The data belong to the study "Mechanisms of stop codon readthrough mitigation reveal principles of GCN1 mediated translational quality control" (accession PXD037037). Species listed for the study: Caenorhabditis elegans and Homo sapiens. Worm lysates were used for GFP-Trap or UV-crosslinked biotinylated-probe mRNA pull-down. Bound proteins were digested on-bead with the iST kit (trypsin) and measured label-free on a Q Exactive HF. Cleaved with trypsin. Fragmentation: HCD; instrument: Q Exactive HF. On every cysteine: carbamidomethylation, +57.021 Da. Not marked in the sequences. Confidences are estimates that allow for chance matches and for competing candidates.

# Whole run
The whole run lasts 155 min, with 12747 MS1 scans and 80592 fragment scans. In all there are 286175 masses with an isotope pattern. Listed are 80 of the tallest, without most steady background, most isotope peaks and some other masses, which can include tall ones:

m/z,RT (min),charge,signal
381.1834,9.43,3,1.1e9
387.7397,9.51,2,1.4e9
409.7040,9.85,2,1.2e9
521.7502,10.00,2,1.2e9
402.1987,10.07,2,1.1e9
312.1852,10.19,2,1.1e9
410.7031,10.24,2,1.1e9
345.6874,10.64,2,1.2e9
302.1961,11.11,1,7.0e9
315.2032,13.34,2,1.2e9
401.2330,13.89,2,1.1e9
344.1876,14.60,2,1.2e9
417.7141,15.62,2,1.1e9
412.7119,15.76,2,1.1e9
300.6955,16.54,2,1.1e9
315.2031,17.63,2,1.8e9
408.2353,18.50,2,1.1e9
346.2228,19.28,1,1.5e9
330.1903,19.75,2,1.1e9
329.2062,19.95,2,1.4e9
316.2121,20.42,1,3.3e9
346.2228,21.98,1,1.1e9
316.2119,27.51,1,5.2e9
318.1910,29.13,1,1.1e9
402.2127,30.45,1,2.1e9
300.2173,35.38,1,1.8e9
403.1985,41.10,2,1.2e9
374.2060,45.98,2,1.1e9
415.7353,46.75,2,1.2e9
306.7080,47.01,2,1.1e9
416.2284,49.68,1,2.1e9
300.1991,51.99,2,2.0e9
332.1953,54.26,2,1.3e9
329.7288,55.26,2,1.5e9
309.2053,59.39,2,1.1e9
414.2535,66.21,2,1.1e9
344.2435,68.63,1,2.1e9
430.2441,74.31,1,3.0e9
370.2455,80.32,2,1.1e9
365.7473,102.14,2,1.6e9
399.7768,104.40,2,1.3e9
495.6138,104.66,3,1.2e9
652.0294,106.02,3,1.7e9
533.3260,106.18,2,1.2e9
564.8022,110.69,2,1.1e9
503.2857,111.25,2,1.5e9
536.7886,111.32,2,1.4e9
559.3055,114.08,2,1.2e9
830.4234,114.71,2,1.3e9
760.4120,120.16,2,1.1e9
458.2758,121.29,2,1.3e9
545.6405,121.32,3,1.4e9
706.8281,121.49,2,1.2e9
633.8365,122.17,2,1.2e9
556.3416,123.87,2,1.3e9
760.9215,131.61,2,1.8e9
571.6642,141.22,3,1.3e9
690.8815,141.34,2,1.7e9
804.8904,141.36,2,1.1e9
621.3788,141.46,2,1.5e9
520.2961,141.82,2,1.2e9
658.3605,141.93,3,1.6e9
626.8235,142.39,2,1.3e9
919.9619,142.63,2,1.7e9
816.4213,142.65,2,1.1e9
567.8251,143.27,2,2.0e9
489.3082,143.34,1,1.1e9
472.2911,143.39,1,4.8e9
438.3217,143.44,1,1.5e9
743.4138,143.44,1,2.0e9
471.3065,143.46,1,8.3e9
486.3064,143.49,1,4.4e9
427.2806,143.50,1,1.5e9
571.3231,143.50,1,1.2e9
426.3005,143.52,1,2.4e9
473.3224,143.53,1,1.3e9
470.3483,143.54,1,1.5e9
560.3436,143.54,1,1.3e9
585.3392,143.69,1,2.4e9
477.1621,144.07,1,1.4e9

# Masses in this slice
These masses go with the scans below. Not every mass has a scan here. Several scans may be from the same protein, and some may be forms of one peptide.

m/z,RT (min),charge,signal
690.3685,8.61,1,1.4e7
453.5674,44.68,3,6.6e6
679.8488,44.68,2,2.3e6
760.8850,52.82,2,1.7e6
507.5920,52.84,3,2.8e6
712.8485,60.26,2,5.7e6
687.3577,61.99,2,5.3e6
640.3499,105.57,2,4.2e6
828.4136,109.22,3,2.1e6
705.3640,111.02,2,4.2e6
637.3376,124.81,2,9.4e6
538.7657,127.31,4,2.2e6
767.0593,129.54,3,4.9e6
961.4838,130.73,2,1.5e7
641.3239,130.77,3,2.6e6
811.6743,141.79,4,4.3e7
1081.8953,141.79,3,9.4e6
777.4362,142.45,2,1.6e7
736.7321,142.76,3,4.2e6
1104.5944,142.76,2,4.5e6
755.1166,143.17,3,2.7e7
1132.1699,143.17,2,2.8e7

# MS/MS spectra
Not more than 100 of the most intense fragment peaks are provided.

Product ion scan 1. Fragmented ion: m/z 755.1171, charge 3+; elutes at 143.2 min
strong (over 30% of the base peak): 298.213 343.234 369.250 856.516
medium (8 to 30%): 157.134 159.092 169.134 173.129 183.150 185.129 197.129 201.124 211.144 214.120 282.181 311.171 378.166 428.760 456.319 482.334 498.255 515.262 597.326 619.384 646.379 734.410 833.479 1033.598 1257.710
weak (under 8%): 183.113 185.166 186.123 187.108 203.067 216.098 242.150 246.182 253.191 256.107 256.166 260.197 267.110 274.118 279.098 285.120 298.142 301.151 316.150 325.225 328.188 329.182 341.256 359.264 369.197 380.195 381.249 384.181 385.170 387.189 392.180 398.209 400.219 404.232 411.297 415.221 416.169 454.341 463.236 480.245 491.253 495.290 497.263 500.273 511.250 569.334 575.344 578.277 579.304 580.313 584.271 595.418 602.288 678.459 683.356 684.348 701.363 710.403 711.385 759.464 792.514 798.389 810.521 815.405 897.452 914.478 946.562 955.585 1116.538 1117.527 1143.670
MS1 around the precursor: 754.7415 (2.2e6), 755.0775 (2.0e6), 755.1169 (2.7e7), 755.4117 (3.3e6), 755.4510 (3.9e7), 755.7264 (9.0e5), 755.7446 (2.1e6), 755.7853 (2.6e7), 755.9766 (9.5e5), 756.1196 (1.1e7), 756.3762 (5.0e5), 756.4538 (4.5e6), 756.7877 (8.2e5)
Interpretation: ALIAIITNPVNSTVPIASEVLK (confidence 0.99)
Explained peaks:
260.197 → y2
359.264 → y3
575.344 → y5
646.379 → y6
759.464 → y7
856.516 → y8
428.760 → y8²⁺
955.585 → y9
1143.670 → y11
1257.710 → y12
185.129 → b2
298.213 → b3
369.250 → b4
482.334 → b5
595.418 → b6
341.256 → y3-H2O
678.459 → b7-H2O
157.134 → a2
454.341 → a5
282.181 → int PIA
298.142 → int SEV-H2O
301.151 → int VNS
311.171 → int NPV
316.150 → int SEV
329.182 → int ITN
381.249 → int VPIA
387.189 → int ASEV
411.297 → int LIAI
498.255 → int PIASE
597.326 → int PIASEV
Probable second peptide in the scan: WSLQSVNVSDISLVDYIPVK, charge 3, m/z 754.74; its peaks: y2 246.182, b2 274.118, y3 343.234, y4 456.319, b4 515.262, y5 619.384, b6 701.363, y6 734.410, b7 815.405, y7 833.479, b8 914.478, y8 946.562, y9 1033.598, b10 1116.538

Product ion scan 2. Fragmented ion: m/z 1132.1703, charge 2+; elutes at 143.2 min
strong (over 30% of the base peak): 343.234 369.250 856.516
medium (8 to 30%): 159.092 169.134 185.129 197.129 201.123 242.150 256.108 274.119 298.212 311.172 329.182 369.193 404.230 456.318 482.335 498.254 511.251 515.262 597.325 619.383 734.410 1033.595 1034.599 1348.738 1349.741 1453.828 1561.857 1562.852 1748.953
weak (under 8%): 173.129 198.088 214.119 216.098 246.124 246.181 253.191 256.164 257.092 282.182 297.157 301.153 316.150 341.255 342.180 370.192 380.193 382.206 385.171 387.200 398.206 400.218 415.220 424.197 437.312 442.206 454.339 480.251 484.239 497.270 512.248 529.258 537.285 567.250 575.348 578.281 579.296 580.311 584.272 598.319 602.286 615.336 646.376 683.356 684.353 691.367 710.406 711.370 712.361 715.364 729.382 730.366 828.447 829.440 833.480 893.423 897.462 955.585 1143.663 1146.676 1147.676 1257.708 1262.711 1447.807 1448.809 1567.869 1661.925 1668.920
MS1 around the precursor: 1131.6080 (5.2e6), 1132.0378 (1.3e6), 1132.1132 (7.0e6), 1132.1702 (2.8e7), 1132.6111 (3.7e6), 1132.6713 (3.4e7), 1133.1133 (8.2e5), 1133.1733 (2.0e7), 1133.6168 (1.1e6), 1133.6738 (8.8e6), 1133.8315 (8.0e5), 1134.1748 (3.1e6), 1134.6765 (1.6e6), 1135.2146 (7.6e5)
Same neutral mass as scan 1, at another charge and at about the same time. The peaks in common include that scan's b3, b4, b5, y6, y8, y9, y11 and y12.
Interpretation: ALIAIITNPVNSTVPIASEVLK (confidence 0.98)
Explained peaks:
646.376 → y6
856.516 → y8
955.585 → y9
1143.663 → y11
1257.708 → y12
1453.828 → y14
1567.869 → y15
1668.920 → y16
185.129 → b2
298.212 → b3
369.250 → b4
482.335 → b5
341.255 → y3-H2O
454.339 → a5
Probable second peptide in the scan: WSLQSVNVSDISLVDYIPVK, charge 2, m/z 1131.61; its peaks: y2 246.181, b2 274.119, y3 343.234, y4 456.318, b4 515.262, y5 619.383, y6 734.410, y7 833.480, y9 1033.595, y10 1146.676, y12 1348.738, y13 1447.807, y14 1561.857

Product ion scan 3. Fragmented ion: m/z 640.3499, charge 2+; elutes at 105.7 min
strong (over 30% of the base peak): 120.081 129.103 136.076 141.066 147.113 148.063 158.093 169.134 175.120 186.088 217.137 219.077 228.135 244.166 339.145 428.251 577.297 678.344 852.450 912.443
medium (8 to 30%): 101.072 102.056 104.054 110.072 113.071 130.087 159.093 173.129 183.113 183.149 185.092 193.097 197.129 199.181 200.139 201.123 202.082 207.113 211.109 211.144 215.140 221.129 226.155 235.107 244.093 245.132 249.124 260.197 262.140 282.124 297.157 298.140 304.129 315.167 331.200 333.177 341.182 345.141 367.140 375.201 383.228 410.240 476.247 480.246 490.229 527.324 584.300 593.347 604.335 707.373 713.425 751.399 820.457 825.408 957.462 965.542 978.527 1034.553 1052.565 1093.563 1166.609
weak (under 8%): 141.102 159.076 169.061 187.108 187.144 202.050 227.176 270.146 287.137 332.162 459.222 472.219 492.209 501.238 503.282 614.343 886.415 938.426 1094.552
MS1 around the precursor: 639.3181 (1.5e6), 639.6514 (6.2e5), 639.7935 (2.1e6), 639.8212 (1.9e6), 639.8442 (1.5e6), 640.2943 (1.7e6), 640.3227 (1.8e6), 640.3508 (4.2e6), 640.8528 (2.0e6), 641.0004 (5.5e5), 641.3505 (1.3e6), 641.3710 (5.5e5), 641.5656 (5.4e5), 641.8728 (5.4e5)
Interpretation: INSLTFTQDLK (confidence 0.99)
Explained peaks:
147.113 → y1
260.197 → y2
503.282 → y4
604.335 → y5
751.399 → y6
852.450 → y7
1052.565 → y9
1166.609 → y10
228.135 → b2
315.167 → b3
428.251 → b4
129.103 → y1-H2O
130.087 → y1-NH3
1034.553 → y9-H2O
211.109 → b2-NH3
297.157 → b3-H2O
298.140 → b3-NH3
410.240 → b4-H2O
200.139 → a2
345.141 → int TQD
492.209 → int FTQD
101.072 → imm Q
120.081 → imm F
Probable second peptide in the scan: IMSSFSVVPSPK, charge 2, m/z 639.84; its peaks: y2 244.166, b2 245.132, y3 331.200, b3 332.162, y5 527.324, y7 713.425

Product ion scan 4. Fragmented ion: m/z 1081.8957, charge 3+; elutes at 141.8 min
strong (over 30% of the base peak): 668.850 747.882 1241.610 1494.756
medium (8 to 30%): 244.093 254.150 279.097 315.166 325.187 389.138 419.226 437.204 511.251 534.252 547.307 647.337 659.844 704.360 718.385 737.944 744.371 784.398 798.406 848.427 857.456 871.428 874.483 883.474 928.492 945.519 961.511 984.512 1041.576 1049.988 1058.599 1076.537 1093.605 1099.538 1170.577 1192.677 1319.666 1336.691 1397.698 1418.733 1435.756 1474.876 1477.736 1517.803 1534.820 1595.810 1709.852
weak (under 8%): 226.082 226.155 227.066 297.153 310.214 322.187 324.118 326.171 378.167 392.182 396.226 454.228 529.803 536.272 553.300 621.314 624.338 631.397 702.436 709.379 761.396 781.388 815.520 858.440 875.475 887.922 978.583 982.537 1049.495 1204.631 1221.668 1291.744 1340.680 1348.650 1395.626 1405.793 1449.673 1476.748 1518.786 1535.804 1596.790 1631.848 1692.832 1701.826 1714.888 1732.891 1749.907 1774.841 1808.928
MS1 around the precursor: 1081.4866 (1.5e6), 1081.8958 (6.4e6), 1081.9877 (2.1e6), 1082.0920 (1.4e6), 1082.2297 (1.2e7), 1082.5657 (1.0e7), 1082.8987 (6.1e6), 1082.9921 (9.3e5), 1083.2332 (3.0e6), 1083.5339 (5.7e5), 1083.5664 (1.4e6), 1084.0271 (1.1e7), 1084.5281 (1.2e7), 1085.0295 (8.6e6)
Interpretation: QDPLVAHLALYDVVNTPGVAADLSHIDSNAK (confidence 0.99)
Explained peaks:
419.226 → y4
534.252 → y5
647.337 → y6
784.398 → y7
871.428 → y8
984.512 → y9
1099.538 → y10
1170.577 → y11
1241.610 → y12
621.314 → y12²⁺
1340.680 → y13
1397.698 → y14
1494.756 → y15
747.882 → y15²⁺
1595.810 → y16
798.406 → y16²⁺
1709.852 → y17
1808.928 → y18
244.093 → b2
454.228 → b4
553.300 → b5
624.338 → b6
761.396 → b7
874.483 → b8
945.519 → b9
1058.599 → b10
529.803 → b10²⁺
1221.668 → b11
1336.691 → b12
668.850 → b12²⁺
1435.756 → b13
718.385 → b13²⁺
1534.820 → b14
1749.907 → b16
875.475 → b16²⁺
315.166 → y3-NH3
1476.748 → y15-H2O
1477.736 → y15-NH3
1692.832 → y17-NH3
226.082 → b2-H2O
227.066 → b2-NH3
324.118 → b3-NH3
437.204 → b4-NH3
536.272 → b5-NH3
744.371 → b7-NH3
857.456 → b8-NH3
928.492 → b9-NH3
1041.576 → b10-NH3
1204.631 → b11-NH3
1319.666 → b12-NH3
659.844 → b12-H2O²⁺
1418.733 → b13-NH3
709.379 → b13-H2O²⁺
1517.803 → b14-NH3
1631.848 → b15-NH3
1732.891 → b16-NH3
254.150 → int PGV
279.097 → int YD
310.214 → int PLV
322.187 → int AHL
325.187 → int PGVA
326.171 → int DPL
378.167 → int YDV
392.182 → int LYD
396.226 → int PGVAA
511.251 → int PGVAAD
631.397 → int PLVAHL

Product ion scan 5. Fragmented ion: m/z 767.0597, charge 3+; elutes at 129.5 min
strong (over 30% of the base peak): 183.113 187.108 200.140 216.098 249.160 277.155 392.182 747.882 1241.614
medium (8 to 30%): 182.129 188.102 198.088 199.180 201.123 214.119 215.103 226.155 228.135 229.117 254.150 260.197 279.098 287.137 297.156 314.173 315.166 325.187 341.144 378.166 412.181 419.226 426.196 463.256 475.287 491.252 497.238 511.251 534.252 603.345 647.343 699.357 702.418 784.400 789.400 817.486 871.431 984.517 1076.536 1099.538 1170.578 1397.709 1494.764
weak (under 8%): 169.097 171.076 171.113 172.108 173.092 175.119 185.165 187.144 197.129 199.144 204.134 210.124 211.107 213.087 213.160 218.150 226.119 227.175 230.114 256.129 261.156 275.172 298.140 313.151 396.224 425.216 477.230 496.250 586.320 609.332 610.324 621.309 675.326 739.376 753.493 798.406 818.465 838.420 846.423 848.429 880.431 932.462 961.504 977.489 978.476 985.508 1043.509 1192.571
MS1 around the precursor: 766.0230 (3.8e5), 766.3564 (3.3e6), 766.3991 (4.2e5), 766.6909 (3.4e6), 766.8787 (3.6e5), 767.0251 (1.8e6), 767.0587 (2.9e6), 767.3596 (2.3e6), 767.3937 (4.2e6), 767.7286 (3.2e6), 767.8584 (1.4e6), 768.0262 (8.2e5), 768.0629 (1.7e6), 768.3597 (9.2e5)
Against scan 4, the neutral mass is about 944.51 Da lighter. Recurring here: scan 4's y10, y11, y12, y12²⁺, y14, y15, y15²⁺ and y16²⁺. Moved by the same mass: scan 4's b11 to 277.155 (b2 here), b12 to 392.182 (b3 here), b13 to 491.252 (b4 here).
Interpretation: LYDVVNTPGVAADLSHIDSNAK (confidence 0.99)
Explained peaks:
218.150 → y2
419.226 → y4
534.252 → y5
647.343 → y6
784.400 → y7
871.431 → y8
984.517 → y9
1099.538 → y10
1170.578 → y11
1241.614 → y12
621.309 → y12²⁺
1397.709 → y14
699.357 → y14²⁺
1494.764 → y15
747.882 → y15²⁺
798.406 → y16²⁺
277.155 → b2
392.182 → b3
491.252 → b4
200.140 → y2-H2O
201.123 → y2-NH3
315.166 → y3-NH3
739.376 → y15-NH3²⁺
789.400 → y16-H2O²⁺
846.423 → y17-H2O²⁺
932.462 → b18-NH3²⁺
249.160 → a2
463.256 → a4
171.113 → int VA
187.108 → int DV-CO
188.102 → int NT-CO
198.088 → int NT-H2O
199.144 → int VV
214.119 → int VN
215.103 → int DV
216.098 → int NT
228.135 → int GVA
229.117 → int DL
254.150 → int PGV
256.129 → int TPG
279.098 → int YD
313.151 → int NTP
314.173 → int DVV
325.187 → int PGVA
378.166 → int YDV
396.224 → int PGVAA
511.251 → int PGVAAD

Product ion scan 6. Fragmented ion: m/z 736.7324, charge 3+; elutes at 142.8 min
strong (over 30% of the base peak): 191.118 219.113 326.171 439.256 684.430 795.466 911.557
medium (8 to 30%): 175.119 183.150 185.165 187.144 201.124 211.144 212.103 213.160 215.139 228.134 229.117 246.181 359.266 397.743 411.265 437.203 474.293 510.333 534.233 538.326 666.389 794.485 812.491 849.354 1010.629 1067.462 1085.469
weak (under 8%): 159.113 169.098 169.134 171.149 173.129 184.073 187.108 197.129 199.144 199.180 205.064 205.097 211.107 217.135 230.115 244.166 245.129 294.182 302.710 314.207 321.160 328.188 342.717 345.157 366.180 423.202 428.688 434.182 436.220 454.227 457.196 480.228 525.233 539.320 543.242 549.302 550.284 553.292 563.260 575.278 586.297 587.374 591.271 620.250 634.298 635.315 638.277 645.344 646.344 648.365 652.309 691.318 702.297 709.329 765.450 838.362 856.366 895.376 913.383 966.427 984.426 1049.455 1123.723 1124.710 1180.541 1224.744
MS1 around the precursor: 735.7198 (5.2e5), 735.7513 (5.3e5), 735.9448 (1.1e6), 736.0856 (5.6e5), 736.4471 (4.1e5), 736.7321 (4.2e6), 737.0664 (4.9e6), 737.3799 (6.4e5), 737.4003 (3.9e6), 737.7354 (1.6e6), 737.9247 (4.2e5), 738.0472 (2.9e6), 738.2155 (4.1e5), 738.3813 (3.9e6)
Interpretation: FAFGGTAGM[+15.9949]GATLVVQPLDLVK (confidence 0.99)
Explained peaks:
246.181 → y2
359.266 → y3
474.293 → y4
587.374 → y5
684.430 → y6
342.717 → y6²⁺
812.491 → y7
911.557 → y8
1010.629 → y9
1123.723 → y10
1224.744 → y11
219.113 → b2
366.180 → b3
423.202 → b4
480.228 → b5
652.309 → b7
709.329 → b8
856.366 → b9
913.383 → b10
984.426 → b11
1085.469 → b12
794.485 → y7-H2O
795.466 → y7-NH3
397.743 → y7-H2O²⁺
563.260 → b6-H2O
634.298 → b7-H2O
691.318 → b8-H2O
838.362 → b9-H2O
895.376 → b10-H2O
966.427 → b11-H2O
1067.462 → b12-H2O
1180.541 → b13-H2O
191.118 → a2
171.149 → int VV-CO
183.150 → int PL-CO
185.165 → int LV-CO
187.144 → int TL-CO
197.129 → int TL-H2O
199.144 → int VV
201.124 → int LD-CO
205.064 → int GM[+15.9949]
205.097 → int FG
211.144 → int PL
212.103 → int GTA-H2O
213.160 → int LV
215.139 → int TL
228.134 → int VQ
229.117 → int LD
230.115 → int GTA
314.207 → int TLV
326.171 → int PLD
328.188 → int DLV
439.256 → int PLDL
454.227 → int QPLD
538.326 → int PLDLV

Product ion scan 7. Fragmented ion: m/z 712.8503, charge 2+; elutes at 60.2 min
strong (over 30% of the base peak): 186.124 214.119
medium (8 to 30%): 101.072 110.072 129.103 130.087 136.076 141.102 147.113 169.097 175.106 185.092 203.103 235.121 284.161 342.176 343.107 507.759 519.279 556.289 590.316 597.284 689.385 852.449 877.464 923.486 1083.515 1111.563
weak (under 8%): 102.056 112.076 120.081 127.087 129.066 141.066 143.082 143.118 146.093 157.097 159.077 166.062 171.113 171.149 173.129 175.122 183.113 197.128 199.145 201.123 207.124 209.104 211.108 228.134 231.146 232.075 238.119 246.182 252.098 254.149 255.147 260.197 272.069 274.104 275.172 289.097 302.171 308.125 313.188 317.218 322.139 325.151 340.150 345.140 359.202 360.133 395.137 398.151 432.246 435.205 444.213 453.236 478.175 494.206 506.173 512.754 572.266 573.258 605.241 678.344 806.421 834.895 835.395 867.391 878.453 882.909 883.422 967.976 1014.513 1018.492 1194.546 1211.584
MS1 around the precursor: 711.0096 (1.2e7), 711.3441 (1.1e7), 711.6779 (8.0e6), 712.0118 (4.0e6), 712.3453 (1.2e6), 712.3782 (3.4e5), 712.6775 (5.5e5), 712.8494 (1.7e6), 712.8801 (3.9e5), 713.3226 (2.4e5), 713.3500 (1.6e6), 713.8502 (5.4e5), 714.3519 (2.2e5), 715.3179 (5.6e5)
Interpretation: NVQCAYVASDAVK (confidence 0.99)
Explained peaks:
147.113 → y1
246.182 → y2
317.218 → y3
432.246 → y4
519.279 → y5
590.316 → y6
689.385 → y7
852.449 → y8
923.486 → y9
1083.515 → y10
1211.584 → y11
214.119 → b2
342.176 → b3
129.103 → y1-H2O
130.087 → y1-NH3
1194.546 → y11-NH3
597.284 → y11-H2O²⁺
325.151 → b3-NH3
186.124 → a2
141.066 → int AS-H2O
143.118 → int VA-CO
159.077 → int AS
171.113 → int VA
228.134 → int VQ
232.075 → int CA
274.104 → int ASD
289.097 → int QC
345.140 → int ASDA
360.133 → int QCA
395.137 → int CAY
494.206 → int CAYV
101.072 → imm Q
136.076 → imm Y

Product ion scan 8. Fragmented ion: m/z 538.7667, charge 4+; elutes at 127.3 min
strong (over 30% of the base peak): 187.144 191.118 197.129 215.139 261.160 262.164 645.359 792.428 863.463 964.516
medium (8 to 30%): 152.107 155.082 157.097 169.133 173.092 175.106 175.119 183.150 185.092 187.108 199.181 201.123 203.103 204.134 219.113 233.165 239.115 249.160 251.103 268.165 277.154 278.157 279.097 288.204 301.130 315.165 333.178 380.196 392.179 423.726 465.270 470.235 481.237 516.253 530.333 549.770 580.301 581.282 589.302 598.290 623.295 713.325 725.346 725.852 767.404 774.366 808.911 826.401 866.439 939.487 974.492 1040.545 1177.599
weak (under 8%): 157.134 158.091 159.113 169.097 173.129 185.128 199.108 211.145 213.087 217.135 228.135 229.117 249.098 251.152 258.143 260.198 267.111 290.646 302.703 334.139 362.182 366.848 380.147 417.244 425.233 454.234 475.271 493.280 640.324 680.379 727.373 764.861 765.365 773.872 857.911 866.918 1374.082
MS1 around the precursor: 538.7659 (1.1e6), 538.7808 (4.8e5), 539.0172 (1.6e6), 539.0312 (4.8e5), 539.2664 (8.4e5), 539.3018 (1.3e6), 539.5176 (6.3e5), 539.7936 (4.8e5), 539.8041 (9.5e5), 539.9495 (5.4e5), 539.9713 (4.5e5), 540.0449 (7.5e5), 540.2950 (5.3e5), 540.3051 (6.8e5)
Interpretation: FATTDYLYHTLLDQHEGK (confidence 0.99)
Explained peaks:
204.134 → y2
333.178 → y3
470.235 → y4
598.290 → y5
713.325 → y6
826.401 → y7
939.487 → y8
1040.545 → y9
1177.599 → y10
589.302 → y10²⁺
727.373 → y12²⁺
808.911 → y13²⁺
219.113 → b2
187.108 → y2-NH3
315.165 → y3-H2O
290.646 → y5-H2O²⁺
580.301 → y10-H2O²⁺
857.911 → y14-NH3²⁺
191.118 → a2

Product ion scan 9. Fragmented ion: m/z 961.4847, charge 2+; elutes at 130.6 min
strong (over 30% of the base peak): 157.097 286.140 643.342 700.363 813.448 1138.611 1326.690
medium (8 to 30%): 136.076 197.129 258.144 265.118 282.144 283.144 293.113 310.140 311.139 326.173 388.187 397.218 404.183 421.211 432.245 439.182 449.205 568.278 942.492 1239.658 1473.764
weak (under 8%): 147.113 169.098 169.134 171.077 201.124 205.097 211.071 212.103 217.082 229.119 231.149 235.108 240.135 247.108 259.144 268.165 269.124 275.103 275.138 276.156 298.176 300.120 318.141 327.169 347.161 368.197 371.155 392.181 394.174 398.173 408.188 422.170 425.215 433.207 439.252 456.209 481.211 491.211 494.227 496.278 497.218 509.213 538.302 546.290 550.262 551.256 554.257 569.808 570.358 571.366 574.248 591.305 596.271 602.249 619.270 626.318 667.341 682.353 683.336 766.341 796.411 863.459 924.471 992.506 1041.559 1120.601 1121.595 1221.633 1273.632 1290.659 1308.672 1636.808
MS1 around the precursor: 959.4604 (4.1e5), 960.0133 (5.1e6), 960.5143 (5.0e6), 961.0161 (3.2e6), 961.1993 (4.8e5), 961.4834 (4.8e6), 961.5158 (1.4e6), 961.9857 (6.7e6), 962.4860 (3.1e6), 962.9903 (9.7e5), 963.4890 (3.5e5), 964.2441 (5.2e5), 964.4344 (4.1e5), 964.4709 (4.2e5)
Interpretation: GVEYFSTPVELGPNGVEK (confidence 0.99)
Explained peaks:
147.113 → y1
276.156 → y2
432.245 → y4
546.290 → y5
643.342 → y6
700.363 → y7
813.448 → y8
942.492 → y9
1041.559 → y10
1138.611 → y11
569.808 → y11²⁺
1239.658 → y12
1326.690 → y13
1473.764 → y14
157.097 → b2
286.140 → b3
449.205 → b4
596.271 → b5
626.318 → y6-NH3
682.353 → y7-H2O
683.336 → y7-NH3
924.471 → y9-H2O
1120.601 → y11-H2O
1121.595 → y11-NH3
1308.672 → y13-H2O
766.341 → b7-H2O
258.144 → a3
421.211 → a4
568.278 → a5
169.134 → int PV-CO
197.129 → int PV
201.124 → int VE-CO
212.103 → int PN
229.119 → int VE
235.108 → int FS
265.118 → int EY-CO
268.165 → int LGP
269.124 → int GPN
275.103 → int EY-H2O
283.144 → int YF-CO
293.113 → int EY
298.176 → int TPV
311.139 → int YF
326.173 → int PVE
392.181 → int VEY
398.173 → int YFS
433.207 → int FSTP
496.278 → int PVELG
136.076 → imm Y

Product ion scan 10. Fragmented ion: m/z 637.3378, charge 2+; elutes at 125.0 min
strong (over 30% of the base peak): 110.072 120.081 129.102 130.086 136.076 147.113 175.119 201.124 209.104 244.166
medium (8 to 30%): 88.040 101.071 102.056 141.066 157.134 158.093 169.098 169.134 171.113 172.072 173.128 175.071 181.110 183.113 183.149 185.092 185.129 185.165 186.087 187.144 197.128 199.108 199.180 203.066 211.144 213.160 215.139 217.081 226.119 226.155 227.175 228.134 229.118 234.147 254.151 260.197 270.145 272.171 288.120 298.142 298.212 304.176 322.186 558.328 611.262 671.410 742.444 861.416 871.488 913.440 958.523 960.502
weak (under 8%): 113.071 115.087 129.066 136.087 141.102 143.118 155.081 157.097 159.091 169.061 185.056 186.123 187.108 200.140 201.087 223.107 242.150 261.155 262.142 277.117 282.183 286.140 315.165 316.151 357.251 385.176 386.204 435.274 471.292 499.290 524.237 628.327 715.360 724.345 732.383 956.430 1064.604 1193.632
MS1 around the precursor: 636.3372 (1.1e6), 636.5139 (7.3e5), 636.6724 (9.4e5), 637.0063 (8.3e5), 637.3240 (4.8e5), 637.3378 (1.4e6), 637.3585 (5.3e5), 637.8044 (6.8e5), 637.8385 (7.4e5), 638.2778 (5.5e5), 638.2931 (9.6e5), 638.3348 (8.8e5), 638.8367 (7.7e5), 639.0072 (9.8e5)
Interpretation: DSLSEAISNLPK (confidence 0.99)
Explained peaks:
147.113 → y1
244.166 → y2
357.251 → y3
471.292 → y4
558.328 → y5
671.410 → y6
742.444 → y7
871.488 → y8
958.523 → y9
203.066 → b2
316.151 → b3
129.102 → y1-H2O
130.086 → y1-NH3
226.155 → y2-H2O
185.056 → b2-H2O
298.142 → b3-H2O
385.176 → b4-H2O
88.040 → a1
175.071 → a2
628.327 → parent-H2O²⁺
288.120 → int SEA
315.165 → int ISN
386.204 → int AISN
102.056 → imm E

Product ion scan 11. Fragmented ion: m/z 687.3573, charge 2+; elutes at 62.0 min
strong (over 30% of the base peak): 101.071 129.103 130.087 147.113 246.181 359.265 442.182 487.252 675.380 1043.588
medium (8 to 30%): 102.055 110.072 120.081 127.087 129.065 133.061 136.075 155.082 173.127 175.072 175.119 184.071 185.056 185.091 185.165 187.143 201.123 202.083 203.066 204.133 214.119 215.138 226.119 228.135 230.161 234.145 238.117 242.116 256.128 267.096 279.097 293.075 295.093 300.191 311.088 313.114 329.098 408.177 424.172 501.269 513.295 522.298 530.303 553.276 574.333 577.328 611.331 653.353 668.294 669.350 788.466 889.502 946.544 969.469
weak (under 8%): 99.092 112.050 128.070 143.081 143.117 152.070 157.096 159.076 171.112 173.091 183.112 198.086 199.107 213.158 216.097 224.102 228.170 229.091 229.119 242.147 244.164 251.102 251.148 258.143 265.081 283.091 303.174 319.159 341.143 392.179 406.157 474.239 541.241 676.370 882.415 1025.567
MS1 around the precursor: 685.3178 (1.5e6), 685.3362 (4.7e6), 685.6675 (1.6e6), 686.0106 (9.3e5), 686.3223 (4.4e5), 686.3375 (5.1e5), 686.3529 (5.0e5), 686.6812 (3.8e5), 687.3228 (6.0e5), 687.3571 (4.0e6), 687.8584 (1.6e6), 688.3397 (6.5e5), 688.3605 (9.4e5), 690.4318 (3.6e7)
Interpretation: DSQPGTITGTIQR (confidence 0.99)
Explained peaks:
175.119 → y1
303.174 → y2
574.333 → y5
675.380 → y6
788.466 → y7
946.544 → y9
1043.588 → y10
522.298 → y10²⁺
203.066 → b2
1025.567 → y10-H2O
513.295 → y10-H2O²⁺
577.328 → y11-H2O²⁺
185.056 → b2-H2O
313.114 → b3-H2O
175.072 → a2
238.117 → int PGT-H2O
256.128 → int PGT
101.071 → imm Q

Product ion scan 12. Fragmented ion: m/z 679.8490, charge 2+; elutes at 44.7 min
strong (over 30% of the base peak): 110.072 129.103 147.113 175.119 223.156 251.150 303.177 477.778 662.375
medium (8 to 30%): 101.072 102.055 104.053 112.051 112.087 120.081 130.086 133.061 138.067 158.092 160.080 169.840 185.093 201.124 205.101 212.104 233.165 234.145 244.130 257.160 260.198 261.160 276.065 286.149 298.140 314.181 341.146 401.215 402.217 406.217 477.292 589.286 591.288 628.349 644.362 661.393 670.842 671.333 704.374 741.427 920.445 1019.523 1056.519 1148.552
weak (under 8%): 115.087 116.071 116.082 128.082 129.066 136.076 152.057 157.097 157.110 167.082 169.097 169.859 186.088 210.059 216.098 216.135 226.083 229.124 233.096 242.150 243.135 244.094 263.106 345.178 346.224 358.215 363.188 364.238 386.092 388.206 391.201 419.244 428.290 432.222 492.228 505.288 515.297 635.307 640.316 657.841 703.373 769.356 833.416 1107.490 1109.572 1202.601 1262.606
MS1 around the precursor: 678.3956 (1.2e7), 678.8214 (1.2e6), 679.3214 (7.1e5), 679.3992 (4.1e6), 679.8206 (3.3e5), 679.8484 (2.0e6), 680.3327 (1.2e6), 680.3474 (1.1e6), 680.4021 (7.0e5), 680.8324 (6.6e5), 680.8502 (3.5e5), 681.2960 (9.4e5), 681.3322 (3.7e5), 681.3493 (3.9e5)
Interpretation: MTGDGRLPVEQR (confidence 0.99)
Explained peaks:
175.119 → y1
303.177 → y2
432.222 → y3
628.349 → y5
741.427 → y6
477.778 → y8²⁺
233.096 → b2
1056.519 → b10
157.110 → y1-H2O
158.092 → y1-NH3
286.149 → y2-NH3
1109.572 → y10-NH3
205.101 → a2
670.842 → parent-H2O²⁺
671.333 → parent-NH3²⁺
101.072 → imm Q
102.055 → imm E
104.053 → imm M
112.087 → imm R-NH3

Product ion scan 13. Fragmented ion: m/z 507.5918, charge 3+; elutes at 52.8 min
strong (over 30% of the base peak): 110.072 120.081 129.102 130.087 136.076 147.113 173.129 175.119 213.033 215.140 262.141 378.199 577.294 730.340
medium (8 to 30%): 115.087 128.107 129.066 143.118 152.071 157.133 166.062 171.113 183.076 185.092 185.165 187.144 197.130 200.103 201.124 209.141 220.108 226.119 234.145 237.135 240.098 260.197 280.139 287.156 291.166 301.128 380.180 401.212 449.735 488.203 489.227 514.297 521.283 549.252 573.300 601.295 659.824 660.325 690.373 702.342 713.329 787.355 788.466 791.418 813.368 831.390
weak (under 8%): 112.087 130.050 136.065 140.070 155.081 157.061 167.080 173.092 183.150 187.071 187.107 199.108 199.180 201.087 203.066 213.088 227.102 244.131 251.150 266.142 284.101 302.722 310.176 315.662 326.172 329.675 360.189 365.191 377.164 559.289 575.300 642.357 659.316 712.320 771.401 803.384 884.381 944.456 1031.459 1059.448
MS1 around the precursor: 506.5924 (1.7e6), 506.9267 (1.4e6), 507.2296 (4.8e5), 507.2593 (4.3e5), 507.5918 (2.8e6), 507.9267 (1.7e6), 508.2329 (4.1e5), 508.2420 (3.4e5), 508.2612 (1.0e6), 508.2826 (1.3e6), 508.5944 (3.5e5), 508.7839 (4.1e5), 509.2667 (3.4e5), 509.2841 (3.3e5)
Interpretation: TDRDLETLAQSGSK (confidence 0.99)
Explained peaks:
147.113 → y1
234.145 → y2
291.166 → y3
378.199 → y4
577.294 → y6
690.373 → y7
791.418 → y8
488.203 → b4
601.295 → b5
730.340 → b6
831.390 → b7
944.456 → b8
129.102 → y1-H2O
130.087 → y1-NH3
360.189 → y4-H2O
489.227 → y5-NH3
559.289 → y6-H2O
712.320 → b6-H2O
813.368 → b7-H2O
573.300 → a5
702.342 → a6
803.384 → a7
112.087 → imm R-NH3

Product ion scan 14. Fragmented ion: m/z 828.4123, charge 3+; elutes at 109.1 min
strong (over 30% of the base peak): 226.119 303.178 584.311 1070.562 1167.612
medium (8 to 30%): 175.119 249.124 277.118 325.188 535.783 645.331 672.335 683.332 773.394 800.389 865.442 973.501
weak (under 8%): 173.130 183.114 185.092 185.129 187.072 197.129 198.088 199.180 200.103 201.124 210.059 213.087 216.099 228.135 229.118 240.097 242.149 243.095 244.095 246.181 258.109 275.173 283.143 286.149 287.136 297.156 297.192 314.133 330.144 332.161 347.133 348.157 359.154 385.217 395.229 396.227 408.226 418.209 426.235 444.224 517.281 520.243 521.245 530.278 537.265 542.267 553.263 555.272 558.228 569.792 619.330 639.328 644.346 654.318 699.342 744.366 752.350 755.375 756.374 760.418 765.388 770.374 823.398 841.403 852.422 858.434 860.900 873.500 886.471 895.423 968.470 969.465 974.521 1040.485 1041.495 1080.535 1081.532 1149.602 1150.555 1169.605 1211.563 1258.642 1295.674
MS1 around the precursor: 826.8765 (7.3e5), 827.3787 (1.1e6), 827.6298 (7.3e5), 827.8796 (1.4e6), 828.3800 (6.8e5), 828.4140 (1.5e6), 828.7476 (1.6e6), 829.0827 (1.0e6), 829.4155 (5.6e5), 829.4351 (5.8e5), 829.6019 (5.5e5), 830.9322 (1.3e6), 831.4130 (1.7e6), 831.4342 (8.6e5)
Interpretation: EFAPQVTEQSAQPPSLQQVDQR (confidence 0.99)
Explained peaks:
175.119 → y1
303.178 → y2
418.209 → y3
517.281 → y4
645.331 → y5
886.471 → y7
973.501 → y8
1070.562 → y9
535.783 → y9²⁺
1167.612 → y10
584.311 → y10²⁺
1295.674 → y11
277.118 → b2
348.157 → b3
672.335 → b6
773.394 → b7
286.149 → y2-NH3
756.374 → y6-NH3
1149.602 → y10-H2O
639.328 → y11-H2O²⁺
330.144 → b3-H2O
654.318 → b6-H2O
755.375 → b7-H2O
249.124 → a2
173.130 → int VT-CO
183.114 → int VT-H2O
185.092 → int PS
198.088 → int QS-H2O
200.103 → int AQ
201.124 → int VT
216.099 → int QS
226.119 → int PQ
228.135 → int QV
240.097 → int EQ-H2O
242.149 → int LQ
244.095 → int DQ
258.109 → int EQ
287.136 → int QSA
297.156 → int APQ
325.188 → int PQV
359.154 → int TEQ
395.229 → int PPSL
396.227 → int APQV
426.235 → int PQVT
444.224 → int FAPQ
683.332 → int PQVTEQ

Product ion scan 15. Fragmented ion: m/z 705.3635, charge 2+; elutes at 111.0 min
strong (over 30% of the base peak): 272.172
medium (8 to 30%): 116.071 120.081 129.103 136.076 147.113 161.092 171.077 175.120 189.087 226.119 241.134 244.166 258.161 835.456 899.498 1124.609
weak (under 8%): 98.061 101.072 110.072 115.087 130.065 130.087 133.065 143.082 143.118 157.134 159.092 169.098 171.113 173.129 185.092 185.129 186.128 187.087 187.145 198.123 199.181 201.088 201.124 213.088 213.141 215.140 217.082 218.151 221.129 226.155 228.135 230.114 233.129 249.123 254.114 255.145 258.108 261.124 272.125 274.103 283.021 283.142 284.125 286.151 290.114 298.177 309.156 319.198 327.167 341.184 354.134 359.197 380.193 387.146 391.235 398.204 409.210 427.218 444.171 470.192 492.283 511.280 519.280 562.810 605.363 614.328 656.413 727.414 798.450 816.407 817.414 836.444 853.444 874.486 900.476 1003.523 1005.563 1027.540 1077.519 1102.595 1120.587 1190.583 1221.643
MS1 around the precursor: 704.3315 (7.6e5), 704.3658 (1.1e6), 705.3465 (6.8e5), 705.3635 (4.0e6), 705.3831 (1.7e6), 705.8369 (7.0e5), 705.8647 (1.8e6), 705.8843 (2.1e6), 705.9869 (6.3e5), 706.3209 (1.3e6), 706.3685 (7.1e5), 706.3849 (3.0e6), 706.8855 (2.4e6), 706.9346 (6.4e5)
Interpretation: STTDGIETITFPK (confidence 0.99)
Explained peaks:
147.113 → y1
244.166 → y2
391.235 → y3
492.283 → y4
605.363 → y5
835.456 → y7
1005.563 → y9
1120.587 → y10
1221.643 → y11
189.087 → b2
129.103 → y1-H2O
130.087 → y1-NH3
226.155 → y2-H2O
171.077 → b2-H2O
272.125 → b3-H2O
444.171 → b5-H2O
161.092 → a2
274.103 → int TDG
120.081 → imm F

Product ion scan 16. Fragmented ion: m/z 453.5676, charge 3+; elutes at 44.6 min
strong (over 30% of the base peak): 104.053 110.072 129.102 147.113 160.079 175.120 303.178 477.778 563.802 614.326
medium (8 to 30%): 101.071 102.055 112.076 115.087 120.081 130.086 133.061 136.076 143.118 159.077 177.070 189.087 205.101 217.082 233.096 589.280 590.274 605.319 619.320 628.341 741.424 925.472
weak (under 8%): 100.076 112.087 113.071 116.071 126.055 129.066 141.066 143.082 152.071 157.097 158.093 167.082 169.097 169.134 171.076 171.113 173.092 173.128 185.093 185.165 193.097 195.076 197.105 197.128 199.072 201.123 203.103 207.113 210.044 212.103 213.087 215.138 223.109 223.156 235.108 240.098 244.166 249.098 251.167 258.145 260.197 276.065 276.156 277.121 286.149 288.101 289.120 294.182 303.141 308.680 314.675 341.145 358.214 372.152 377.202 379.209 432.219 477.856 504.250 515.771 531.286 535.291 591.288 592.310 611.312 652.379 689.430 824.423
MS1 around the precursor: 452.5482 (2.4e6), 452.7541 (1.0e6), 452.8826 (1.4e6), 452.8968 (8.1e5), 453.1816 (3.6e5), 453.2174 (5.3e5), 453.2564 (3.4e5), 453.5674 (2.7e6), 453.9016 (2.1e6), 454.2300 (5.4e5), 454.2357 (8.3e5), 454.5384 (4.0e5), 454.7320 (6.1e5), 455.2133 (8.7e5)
Same neutral mass as scan 12, at another charge and at about the same time. The peaks in common include scan 12's b2, y1, y2, y3, y5, y6 and y8²⁺.
Interpretation: MTGDGRLPVEQR (confidence 0.99)
Explained peaks:
175.120 → y1
303.178 → y2
432.219 → y3
531.286 → y4
628.341 → y5
314.675 → y5²⁺
741.424 → y6
477.778 → y8²⁺
535.291 → y9²⁺
563.802 → y10²⁺
614.326 → y11²⁺
233.096 → b2
158.093 → y1-NH3
286.149 → y2-NH3
611.312 → y5-NH3
605.319 → y11-H2O²⁺
205.101 → a2
141.066 → int TG-H2O
159.077 → int TG
169.134 → int PV-CO
197.128 → int PV
101.071 → imm Q
102.055 → imm E
104.053 → imm M
112.087 → imm R-NH3

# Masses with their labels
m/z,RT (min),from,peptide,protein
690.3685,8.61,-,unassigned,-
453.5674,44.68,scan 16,MTGDGRLPVEQR,misc-1
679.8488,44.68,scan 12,MTGDGRLPVEQR,misc-1
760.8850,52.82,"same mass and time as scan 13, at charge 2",TDRDLETLAQSGSK,Uncharacterized protein (Q21713)
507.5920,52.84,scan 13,TDRDLETLAQSGSK,Uncharacterized protein (Q21713)
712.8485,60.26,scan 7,NVQCAYVASDAVK,mdh-2
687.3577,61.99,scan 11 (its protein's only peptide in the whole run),DSQPGTITGTIQR,sun-1 (rests on one peptide)
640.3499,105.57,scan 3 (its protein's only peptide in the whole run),INSLTFTQDLK,F44G4.1 (rests on one peptide)
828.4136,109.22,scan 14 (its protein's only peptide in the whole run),EFAPQVTEQSAQPPSLQQVDQR,Golgi resident protein GCP60 (A0A078BQL1) (rests on one peptide)
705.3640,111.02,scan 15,STTDGIETITFPK,dcr-1
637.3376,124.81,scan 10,DSLSEAISNLPK,Uncharacterized protein (Q21713)
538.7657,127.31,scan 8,FATTDYLYHTLLDQHEGK,dcr-1
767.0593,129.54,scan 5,LYDVVNTPGVAADLSHIDSNAK,mdh-2
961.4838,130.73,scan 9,GVEYFSTPVELGPNGVEK,mdh-2
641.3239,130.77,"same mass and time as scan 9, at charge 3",GVEYFSTPVELGPNGVEK,mdh-2
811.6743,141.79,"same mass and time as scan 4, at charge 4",QDPLVAHLALYDVVNTPGVAADLSHIDSNAK,mdh-2
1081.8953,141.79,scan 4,QDPLVAHLALYDVVNTPGVAADLSHIDSNAK,mdh-2
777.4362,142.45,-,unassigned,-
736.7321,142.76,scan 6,FAFGGTAGM[+15.9949]GATLVVQPLDLVK,misc-1
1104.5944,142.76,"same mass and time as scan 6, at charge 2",FAFGGTAGM[+15.9949]GATLVVQPLDLVK,misc-1
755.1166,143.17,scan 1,ALIAIITNPVNSTVPIASEVLK,mdh-2
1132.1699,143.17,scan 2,ALIAIITNPVNSTVPIASEVLK,mdh-2

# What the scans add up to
- Scans 1, 2, 4, 5, 7 and 9: 5 peptides of Malate dehydrogenase, mitochondrial (mdh-2, O02640). These scans cover residues 50-80, 139-160 and 275-305 of its 341 residues.
- Scans 6, 12 and 16: 2 peptides of Mitochondrial 2-oxoglutarate/malate carrier protein (misc-1, P90992). These scans cover residues 13-34 and 133-144 of its 306 residues.
- Scans 8 and 15: 2 peptides of Endoribonuclease dcr-1 (dcr-1, P34529). These scans cover residues 1425-1442 and 1534-1546 of its 1910 residues.
- Scans 10 and 13: 2 peptides of Uncharacterized protein (CELE_R04D3.3, Q21713). These scans cover residues 204-215 and 221-234 of its 430 residues.